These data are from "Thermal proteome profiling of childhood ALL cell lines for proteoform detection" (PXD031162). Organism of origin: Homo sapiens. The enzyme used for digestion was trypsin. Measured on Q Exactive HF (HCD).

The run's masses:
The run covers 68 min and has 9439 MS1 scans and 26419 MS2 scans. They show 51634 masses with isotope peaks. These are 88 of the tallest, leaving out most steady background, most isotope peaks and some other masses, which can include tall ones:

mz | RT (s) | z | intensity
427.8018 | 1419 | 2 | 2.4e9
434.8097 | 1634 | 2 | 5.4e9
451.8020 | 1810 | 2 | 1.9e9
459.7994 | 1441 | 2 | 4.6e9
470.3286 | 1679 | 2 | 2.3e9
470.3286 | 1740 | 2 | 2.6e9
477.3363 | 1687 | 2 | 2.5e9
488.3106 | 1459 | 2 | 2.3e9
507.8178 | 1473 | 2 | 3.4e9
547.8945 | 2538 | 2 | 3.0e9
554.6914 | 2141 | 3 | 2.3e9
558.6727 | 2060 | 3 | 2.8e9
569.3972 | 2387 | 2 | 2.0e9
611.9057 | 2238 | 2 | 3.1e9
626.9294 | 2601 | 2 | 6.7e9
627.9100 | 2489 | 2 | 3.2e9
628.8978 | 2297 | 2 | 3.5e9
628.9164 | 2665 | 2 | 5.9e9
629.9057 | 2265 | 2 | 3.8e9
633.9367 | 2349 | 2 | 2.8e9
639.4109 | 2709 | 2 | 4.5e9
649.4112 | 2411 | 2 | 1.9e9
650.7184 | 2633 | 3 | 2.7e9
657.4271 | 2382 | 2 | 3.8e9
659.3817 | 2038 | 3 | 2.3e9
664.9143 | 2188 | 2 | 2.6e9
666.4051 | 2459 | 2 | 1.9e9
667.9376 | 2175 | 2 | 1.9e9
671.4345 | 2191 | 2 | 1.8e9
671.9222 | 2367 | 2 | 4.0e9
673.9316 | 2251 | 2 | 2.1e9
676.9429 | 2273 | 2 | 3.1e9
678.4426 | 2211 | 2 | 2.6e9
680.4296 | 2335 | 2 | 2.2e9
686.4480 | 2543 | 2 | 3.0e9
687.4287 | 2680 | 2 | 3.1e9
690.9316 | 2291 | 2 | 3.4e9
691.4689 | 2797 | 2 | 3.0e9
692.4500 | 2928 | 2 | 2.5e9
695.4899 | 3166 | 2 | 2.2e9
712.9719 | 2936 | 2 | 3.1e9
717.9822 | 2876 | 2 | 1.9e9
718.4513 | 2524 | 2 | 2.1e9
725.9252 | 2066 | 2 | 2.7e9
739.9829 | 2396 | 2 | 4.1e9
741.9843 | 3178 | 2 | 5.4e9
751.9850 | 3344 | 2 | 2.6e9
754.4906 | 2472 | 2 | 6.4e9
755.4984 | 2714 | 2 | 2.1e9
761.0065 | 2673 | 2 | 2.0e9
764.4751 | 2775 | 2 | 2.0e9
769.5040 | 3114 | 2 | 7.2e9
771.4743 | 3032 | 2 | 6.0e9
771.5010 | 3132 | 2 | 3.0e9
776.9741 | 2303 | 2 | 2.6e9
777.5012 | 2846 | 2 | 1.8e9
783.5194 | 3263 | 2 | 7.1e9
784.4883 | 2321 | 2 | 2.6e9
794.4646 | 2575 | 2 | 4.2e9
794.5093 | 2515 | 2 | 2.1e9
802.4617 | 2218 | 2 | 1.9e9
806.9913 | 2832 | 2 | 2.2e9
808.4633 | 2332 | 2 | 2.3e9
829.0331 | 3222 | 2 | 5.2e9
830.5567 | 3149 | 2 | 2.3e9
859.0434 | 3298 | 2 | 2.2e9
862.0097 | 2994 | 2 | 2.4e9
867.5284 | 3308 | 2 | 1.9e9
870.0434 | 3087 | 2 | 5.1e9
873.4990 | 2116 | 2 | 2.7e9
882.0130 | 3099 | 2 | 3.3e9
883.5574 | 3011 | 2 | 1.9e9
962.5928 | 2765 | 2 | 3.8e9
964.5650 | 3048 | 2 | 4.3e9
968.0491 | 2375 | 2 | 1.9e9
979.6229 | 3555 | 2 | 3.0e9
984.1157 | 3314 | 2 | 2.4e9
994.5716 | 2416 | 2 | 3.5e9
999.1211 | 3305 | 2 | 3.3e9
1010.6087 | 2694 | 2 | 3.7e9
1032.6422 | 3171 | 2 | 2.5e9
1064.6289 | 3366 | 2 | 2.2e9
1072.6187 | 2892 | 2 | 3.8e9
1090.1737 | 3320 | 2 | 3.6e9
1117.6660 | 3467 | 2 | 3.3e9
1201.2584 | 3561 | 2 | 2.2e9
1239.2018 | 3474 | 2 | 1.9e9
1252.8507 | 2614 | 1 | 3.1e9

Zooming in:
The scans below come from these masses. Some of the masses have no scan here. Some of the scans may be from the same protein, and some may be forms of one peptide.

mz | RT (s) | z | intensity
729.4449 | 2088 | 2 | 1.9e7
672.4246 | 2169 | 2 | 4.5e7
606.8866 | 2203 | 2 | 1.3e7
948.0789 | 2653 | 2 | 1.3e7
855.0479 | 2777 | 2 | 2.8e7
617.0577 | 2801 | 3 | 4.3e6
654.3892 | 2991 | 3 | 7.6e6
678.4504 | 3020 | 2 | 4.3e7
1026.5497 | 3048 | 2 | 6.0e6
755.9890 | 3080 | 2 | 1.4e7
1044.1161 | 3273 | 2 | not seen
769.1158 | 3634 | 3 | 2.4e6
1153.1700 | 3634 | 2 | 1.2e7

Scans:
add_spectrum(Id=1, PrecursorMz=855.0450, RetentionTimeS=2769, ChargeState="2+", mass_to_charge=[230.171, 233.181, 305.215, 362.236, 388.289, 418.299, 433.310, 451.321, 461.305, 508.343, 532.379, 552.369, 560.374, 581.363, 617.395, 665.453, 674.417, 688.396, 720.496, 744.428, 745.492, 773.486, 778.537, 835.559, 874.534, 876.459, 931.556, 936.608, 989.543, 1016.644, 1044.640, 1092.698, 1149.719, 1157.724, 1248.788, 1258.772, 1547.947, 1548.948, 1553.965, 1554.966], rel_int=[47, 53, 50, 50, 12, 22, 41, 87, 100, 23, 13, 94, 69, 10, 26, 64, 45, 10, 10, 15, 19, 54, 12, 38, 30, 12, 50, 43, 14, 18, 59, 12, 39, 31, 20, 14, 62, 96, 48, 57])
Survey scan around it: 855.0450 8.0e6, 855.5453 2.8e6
ID: [TMTpro]-GVVGGVTGIITK[TMTpro] (prob. 99%)
From: Intermembrane lipid transfer protein VPS13C (VPS13C, Q709C8)
Interpreted peaks: 305.215 is cleaved tag, 362.236 is b1, 433.310 is a2, 451.321 is y1, 461.305 is b2, 532.379 is a3, 552.369 is y2, 560.374 is b3, 617.395 is b4, 665.453 is y3, 674.417 is b5, 745.492 is a6, 773.486 is b6, 778.537 is y4, 835.559 is y5, 874.534 is b7, 931.556 is b8, 936.608 is y6, 1016.644 is a9, 1044.640 is b9, 1092.698 is y8, 1149.719 is y9, 1157.724 is b10, 1248.788 is y10, 1258.772 is b11

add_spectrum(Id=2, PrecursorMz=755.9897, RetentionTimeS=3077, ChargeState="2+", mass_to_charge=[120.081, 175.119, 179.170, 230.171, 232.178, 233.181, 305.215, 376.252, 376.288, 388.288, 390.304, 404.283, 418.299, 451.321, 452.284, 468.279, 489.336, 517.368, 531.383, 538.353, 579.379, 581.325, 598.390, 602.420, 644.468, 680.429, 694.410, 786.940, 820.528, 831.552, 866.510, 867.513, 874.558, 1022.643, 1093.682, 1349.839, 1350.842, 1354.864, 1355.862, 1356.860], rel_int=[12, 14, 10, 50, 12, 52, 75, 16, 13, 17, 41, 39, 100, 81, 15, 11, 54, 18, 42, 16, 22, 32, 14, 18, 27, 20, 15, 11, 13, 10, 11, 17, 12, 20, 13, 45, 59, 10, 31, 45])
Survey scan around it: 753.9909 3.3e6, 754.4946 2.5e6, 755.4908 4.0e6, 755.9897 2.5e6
ID: [TMTpro]-VLTE[Methyl]LVSK[TMTpro] (prob. 35%) or [TMTpro]-LLLWTQK[TMTpro] via the M+1 peak (prob. 35%) or something else (prob. 30%)
More than one peptide fits the precursor and some of the fragments.
From: Retinoic acid receptor RXR-beta (RXRB, P28702) (or a close relative), if the peptide is right
Interpreted peaks under the best match: 305.215 is cleaved tag, 376.288 is a1, 404.283 is b1, 451.321 is y1, 517.368 is b2, 538.353 is y2, 874.558 is b5

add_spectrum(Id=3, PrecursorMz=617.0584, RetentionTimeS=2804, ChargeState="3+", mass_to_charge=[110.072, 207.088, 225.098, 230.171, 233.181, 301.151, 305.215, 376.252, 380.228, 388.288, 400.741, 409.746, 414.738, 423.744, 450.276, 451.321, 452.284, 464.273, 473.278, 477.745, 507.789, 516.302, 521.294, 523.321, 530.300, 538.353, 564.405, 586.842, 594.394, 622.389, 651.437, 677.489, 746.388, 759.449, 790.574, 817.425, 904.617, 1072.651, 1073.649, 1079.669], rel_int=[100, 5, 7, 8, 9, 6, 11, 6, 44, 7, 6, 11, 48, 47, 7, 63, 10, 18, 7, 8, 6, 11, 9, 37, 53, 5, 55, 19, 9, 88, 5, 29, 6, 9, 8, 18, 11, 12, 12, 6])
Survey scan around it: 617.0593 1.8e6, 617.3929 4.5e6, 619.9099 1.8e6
ID: [TMTpro]-FAVHSVNLLLK[TMTpro] (prob. 99%)
From: Intermembrane lipid transfer protein VPS13C (VPS13C, Q709C8)
Interpreted peaks: 110.072 is Imm-H, 207.088 is internal HS-H2O, 225.098 is internal HS, 301.151 is internal SVN, 305.215 is cleaved tag, 380.228 is b4(2+), 414.738 is b5-H2O(2+), 423.744 is b5(2+), 451.321 is y1, 452.284 is b1, 464.273 is b6-H2O(2+), 473.278 is b6(2+), 521.294 is b7-H2O(2+), 523.321 is b2, 530.300 is b7(2+), 564.405 is y2, 586.842 is b8(2+), 594.394 is a3, 622.389 is b3, 677.489 is y3, 759.449 is b4, 790.574 is y4, 904.617 is y5

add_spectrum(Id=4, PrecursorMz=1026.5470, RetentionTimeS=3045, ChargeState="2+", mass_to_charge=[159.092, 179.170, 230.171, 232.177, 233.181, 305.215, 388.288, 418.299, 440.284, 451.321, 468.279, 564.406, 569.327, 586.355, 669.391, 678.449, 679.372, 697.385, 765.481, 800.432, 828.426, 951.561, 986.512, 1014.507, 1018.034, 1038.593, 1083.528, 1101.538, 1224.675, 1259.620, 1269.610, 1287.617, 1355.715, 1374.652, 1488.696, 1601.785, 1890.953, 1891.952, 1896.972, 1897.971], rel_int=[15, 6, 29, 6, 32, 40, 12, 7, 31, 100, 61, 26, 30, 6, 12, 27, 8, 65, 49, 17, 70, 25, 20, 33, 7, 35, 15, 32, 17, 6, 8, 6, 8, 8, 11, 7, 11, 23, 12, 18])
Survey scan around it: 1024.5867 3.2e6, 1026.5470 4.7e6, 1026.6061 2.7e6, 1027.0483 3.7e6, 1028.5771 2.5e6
ID: [TMTpro]-YTQMWSWSNIK[TMTpro] (prob. 99%)
From: Intermembrane lipid transfer protein VPS13C (VPS13C, Q709C8)
Interpreted peaks: 159.092 is Imm-W, 305.215 is cleaved tag, 440.284 is a1, 451.321 is y1, 468.279 is b1, 564.406 is y2, 569.327 is b2, 669.391 is a3, 678.449 is y3, 679.372 is b3-H2O, 697.385 is b3, 765.481 is y4, 800.432 is a4, 828.426 is b4, 951.561 is y5, 986.512 is a5, 1014.507 is b5, 1018.034 is parent-NH3(2+), 1038.593 is y6, 1083.528 is b6-H2O, 1101.538 is b6, 1224.675 is y7, 1259.620 is a7, 1269.610 is b7-H2O, 1287.617 is b7, 1355.715 is y8, 1374.652 is b8, 1488.696 is b9, 1601.785 is b10

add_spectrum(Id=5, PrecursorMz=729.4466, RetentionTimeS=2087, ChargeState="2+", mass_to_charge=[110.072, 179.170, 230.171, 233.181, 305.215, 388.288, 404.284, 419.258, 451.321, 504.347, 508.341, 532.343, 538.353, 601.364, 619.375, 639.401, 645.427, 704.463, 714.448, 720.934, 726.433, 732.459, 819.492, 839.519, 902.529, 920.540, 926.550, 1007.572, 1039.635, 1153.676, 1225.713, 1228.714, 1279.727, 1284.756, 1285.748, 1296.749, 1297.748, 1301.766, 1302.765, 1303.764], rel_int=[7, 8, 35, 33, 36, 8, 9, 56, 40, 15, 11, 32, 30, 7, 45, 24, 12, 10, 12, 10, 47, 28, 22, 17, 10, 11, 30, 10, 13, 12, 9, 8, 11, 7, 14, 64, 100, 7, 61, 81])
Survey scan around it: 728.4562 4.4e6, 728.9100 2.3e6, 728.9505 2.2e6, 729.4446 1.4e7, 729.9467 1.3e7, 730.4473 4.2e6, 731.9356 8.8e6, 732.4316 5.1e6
ID: [TMTpro]-NLSLSTSK[TMTpro] (prob. 99%)
From: Intermembrane lipid transfer protein VPS13C (VPS13C, Q709C8)
Interpreted peaks: 305.215 is cleaved tag, 419.258 is b1, 451.321 is y1, 504.347 is a2, 532.343 is b2, 538.353 is y2, 601.364 is b3-H2O, 619.375 is b3, 639.401 is y3, 704.463 is a4, 714.448 is b4-H2O, 720.934 is parent-NH3(2+), 726.433 is y4, 732.459 is b4, 819.492 is b5, 839.519 is y5, 902.529 is b6-H2O, 920.540 is b6, 926.550 is y6, 1007.572 is b7, 1039.635 is y7

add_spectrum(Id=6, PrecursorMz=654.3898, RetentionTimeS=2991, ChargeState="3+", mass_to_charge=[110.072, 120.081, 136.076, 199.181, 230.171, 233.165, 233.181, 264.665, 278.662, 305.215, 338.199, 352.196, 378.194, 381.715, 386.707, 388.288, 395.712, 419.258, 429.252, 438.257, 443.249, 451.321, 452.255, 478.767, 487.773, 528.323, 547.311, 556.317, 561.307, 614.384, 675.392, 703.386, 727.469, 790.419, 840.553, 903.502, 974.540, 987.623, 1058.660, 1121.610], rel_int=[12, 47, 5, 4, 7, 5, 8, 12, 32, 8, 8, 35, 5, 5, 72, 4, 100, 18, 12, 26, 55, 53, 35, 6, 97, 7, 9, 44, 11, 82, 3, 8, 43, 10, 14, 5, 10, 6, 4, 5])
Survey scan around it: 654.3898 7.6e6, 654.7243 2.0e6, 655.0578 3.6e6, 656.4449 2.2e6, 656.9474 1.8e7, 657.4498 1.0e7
ID: [TMTpro]-NHFSIAFIIYK[TMTpro] (prob. 99%)
From: Intermembrane lipid transfer protein VPS13C (VPS13C, Q709C8)
Interpreted peaks: 110.072 is Imm-H, 120.081 is Imm-F, 136.076 is Imm-Y, 278.662 is b2(2+), 305.215 is cleaved tag, 352.196 is b3(2+), 386.707 is b4-H2O(2+), 395.712 is b4(2+), 419.258 is b1, 443.249 is b5-H2O(2+), 451.321 is y1, 452.255 is b5(2+), 478.767 is b6-H2O(2+), 487.773 is b6(2+), 528.323 is a2, 556.317 is b2, 561.307 is b7(2+), 614.384 is y2, 675.392 is a3, 703.386 is b3, 727.469 is y3, 790.419 is b4, 840.553 is y4, 903.502 is b5, 974.540 is b6, 987.623 is y5, 1058.660 is y6, 1121.610 is b7

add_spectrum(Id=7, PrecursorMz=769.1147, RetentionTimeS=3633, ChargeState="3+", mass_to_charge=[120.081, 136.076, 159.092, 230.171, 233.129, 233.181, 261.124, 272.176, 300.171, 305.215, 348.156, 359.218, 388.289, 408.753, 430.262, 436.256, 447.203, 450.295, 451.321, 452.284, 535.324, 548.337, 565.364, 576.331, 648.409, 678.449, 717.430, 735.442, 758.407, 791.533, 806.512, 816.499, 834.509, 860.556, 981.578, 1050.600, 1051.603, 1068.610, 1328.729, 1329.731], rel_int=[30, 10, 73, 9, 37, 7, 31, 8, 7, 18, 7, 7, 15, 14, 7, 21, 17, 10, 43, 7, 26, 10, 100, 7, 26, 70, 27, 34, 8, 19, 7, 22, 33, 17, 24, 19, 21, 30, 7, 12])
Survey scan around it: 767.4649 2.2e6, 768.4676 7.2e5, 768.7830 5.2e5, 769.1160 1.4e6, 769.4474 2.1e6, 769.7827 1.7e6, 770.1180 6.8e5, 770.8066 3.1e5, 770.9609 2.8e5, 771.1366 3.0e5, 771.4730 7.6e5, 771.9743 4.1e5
ID: [TMTpro]-MVLSVFSPYWLINK[TMTpro] (prob. 99%)
From: Intermembrane lipid transfer protein VPS13C (VPS13C, Q709C8)
Interpreted peaks: 120.081 is Imm-F, 136.076 is Imm-Y, 159.092 is Imm-W, 233.129 is internal PY-CO, 261.124 is internal PY, 272.176 is internal WL-CO, 300.171 is internal WL, 305.215 is cleaved tag, 348.156 is internal SPY, 436.256 is b1, 447.203 is internal PYW, 451.321 is y1, 535.324 is b2, 548.337 is y2-NH3, 565.364 is y2, 648.409 is b3, 678.449 is y3, 717.430 is b4-H2O, 735.442 is b4, 791.533 is y4, 806.512 is a5, 816.499 is b5-H2O, 834.509 is b5, 981.578 is b6, 1050.600 is b7-H2O, 1051.603 is b7-H2O M+1, 1068.610 is b7, 1328.729 is b9, 1329.731 is b9 M+1

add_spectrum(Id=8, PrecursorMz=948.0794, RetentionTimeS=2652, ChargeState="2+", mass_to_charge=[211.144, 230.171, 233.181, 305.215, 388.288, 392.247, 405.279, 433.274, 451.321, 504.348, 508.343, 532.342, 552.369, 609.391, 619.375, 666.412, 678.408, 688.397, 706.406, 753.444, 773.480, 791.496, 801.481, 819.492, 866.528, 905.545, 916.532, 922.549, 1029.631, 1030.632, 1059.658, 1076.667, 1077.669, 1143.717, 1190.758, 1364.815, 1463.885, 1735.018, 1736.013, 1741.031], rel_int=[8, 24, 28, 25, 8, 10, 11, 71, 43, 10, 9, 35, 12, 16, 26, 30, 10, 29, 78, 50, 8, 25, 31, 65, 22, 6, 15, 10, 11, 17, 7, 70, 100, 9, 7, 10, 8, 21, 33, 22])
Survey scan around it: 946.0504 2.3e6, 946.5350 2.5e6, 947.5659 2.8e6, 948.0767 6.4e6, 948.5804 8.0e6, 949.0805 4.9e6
ID: [TMTpro]-QVSSIPIISGGTK[TMTpro] (prob. 99%)
From: Intermembrane lipid transfer protein VPS13C (VPS13C, Q709C8)
Interpreted peaks: 211.144 is internal IP, 305.215 is cleaved tag, 405.279 is a1, 433.274 is b1, 451.321 is y1, 504.348 is a2, 532.342 is b2, 552.369 is y2, 609.391 is y3, 619.375 is b3, 666.412 is y4, 678.408 is a4, 688.397 is b4-H2O, 706.406 is b4, 753.444 is y5, 791.496 is a5, 801.481 is b5-H2O, 819.492 is b5, 866.528 is y6, 1029.631 is b7, 1076.667 is y8

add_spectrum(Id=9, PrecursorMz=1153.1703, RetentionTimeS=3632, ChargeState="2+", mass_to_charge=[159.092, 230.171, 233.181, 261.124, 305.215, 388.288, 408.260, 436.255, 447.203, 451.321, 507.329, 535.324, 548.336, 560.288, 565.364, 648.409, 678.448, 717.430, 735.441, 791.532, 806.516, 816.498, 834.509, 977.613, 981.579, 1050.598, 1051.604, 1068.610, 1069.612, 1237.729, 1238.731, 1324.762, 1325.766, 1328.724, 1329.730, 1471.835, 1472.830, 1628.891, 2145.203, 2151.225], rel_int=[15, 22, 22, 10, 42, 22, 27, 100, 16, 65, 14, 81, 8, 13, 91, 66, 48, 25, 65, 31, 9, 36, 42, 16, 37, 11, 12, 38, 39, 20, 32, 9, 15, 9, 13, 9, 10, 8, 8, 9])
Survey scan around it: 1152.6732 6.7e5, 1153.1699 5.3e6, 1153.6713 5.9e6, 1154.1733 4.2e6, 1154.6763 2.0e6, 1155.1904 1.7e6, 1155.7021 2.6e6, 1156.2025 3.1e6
Same neutral mass as scan 7, at another charge and at about the same time. The peaks in common include scan 7's b5, b6, b7, b9, y1, y2, y3 and y4.
ID: [TMTpro]-MVLSVFSPYWLINK[TMTpro] (prob. 99%)
From: Intermembrane lipid transfer protein VPS13C (VPS13C, Q709C8)
Interpreted peaks: 159.092 is Imm-W, 261.124 is internal PY, 305.215 is cleaved tag, 408.260 is a1, 436.255 is b1, 447.203 is internal PYW, 451.321 is y1, 507.329 is a2, 535.324 is b2, 548.336 is y2-NH3, 560.288 is internal PYWL, 565.364 is y2, 648.409 is b3, 678.448 is y3, 717.430 is b4-H2O, 735.441 is b4, 791.532 is y4, 806.516 is a5, 816.498 is b5-H2O, 834.509 is b5, 977.613 is y5, 981.579 is b6, 1050.598 is b7-H2O, 1051.604 is b7-H2O M+1, 1068.610 is b7, 1069.612 is b7 M+1, 1237.729 is y7, 1324.762 is y8, 1328.724 is b9, 1329.730 is b9 M+1, 1471.835 is y9, 1472.830 is y9 M+1

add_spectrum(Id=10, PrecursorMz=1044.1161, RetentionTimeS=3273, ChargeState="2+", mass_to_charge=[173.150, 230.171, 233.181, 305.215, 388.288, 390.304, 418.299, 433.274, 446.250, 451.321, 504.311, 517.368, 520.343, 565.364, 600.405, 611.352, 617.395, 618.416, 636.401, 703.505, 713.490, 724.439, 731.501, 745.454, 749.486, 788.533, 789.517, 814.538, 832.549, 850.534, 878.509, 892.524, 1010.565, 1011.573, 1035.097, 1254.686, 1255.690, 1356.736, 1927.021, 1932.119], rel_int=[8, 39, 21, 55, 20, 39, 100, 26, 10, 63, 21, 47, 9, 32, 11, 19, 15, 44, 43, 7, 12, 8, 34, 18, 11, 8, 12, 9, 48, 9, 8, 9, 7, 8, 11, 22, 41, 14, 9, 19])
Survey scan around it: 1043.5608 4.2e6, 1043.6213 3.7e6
ID: [TMTpro]-IVTLTPFC[Carbamidomethyl]TIANK[TMTpro] via the M+1 peak (prob. 99%)
From: Intermembrane lipid transfer protein VPS13C (VPS13C, Q709C8)
Interpreted peaks: 305.215 is cleaved tag, 390.304 is a1, 418.299 is b1, 451.321 is y1, 517.368 is b2, 565.364 is y2, 600.405 is b3-H2O, 618.416 is b3, 636.401 is y3, 703.505 is a4, 713.490 is b4-H2O, 731.501 is b4, 749.486 is y4, 814.538 is b5-H2O, 832.549 is b5, 850.534 is y5, 1010.565 is y6, 1011.573 is y6 M+1, 1035.097 is parent-NH3(2+), 1254.686 is y8, 1255.690 is y8 M+1

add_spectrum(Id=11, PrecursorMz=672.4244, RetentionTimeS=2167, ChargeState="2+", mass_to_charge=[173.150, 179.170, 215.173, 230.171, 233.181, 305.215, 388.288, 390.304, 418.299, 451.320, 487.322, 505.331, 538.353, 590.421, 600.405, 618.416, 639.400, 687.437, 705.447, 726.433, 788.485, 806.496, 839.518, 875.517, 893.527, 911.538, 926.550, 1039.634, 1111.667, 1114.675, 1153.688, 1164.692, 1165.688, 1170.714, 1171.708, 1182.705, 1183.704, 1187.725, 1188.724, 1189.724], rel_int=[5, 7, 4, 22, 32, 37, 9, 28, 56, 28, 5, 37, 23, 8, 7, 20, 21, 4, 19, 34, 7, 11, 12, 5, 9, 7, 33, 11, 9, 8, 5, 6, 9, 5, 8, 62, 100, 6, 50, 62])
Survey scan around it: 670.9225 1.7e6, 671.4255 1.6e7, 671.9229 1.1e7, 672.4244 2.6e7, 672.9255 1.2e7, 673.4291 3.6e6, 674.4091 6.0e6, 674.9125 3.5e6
Relative to scan 5, this peptide measures about 114.04 Da lighter. Recurring here: scan 5's y1, y2, y3, y4, y5 and y6. Moved by the same mass: scan 5's b2 to 418.299 (b1 here), b3 to 505.331 (b2 here), b4 to 618.416 (b3 here), b5 to 705.447 (b4 here), b6 to 806.496 (b5 here).
ID: [TMTpro]-LSLSTSK[TMTpro] (prob. 99%)
From: Intermembrane lipid transfer protein VPS13C (VPS13C, Q709C8) (or a close relative)
Interpreted peaks: 305.215 is cleaved tag, 390.304 is a1, 418.299 is b1, 451.320 is y1, 487.322 is b2-H2O, 505.331 is b2, 538.353 is y2, 590.421 is a3, 600.405 is b3-H2O, 618.416 is b3, 639.400 is y3, 687.437 is b4-H2O, 705.447 is b4, 726.433 is y4, 788.485 is b5-H2O, 806.496 is b5, 839.518 is y5, 875.517 is b6-H2O, 893.527 is b6, 926.550 is y6

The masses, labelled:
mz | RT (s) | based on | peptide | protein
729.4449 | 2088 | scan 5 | [TMTpro]-NLSLSTSK[TMTpro] | VPS13C
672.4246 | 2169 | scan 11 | [TMTpro]-LSLSTSK[TMTpro] | VPS13C (or a close relative)
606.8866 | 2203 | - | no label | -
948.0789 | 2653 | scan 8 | [TMTpro]-QVSSIPIISGGTK[TMTpro] | VPS13C
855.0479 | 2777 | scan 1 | [TMTpro]-GVVGGVTGIITK[TMTpro] | VPS13C
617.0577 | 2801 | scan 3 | [TMTpro]-FAVHSVNLLLK[TMTpro] | VPS13C
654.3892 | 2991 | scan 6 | [TMTpro]-NHFSIAFIIYK[TMTpro] | VPS13C
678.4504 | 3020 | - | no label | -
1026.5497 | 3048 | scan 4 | [TMTpro]-YTQMWSWSNIK[TMTpro] | VPS13C
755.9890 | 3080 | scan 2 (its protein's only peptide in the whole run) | [TMTpro]-VLTE[Methyl]LVSK[TMTpro] (only a guess) | RXRB (or a close relative), if the peptide is right (rests on one peptide)
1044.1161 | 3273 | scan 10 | [TMTpro]-IVTLTPFC[Carbamidomethyl]TIANK[TMTpro] via the M+1 peak | VPS13C
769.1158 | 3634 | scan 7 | [TMTpro]-MVLSVFSPYWLINK[TMTpro] | VPS13C
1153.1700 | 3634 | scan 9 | [TMTpro]-MVLSVFSPYWLINK[TMTpro] | VPS13C

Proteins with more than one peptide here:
- Scans 1, 3, 4, 5, 6, 7, 8, 9, 10 and 11: 9 peptides of Intermembrane lipid transfer protein VPS13C (VPS13C, Q709C8). These scans cover residues 389-399, 846-858, 2135-2142, 2549-2559, 2764-2777, 2865-2877, 3356-3366 and 3527-3538 of its 3753 residues. 1 of the peptides could also come from a close relative.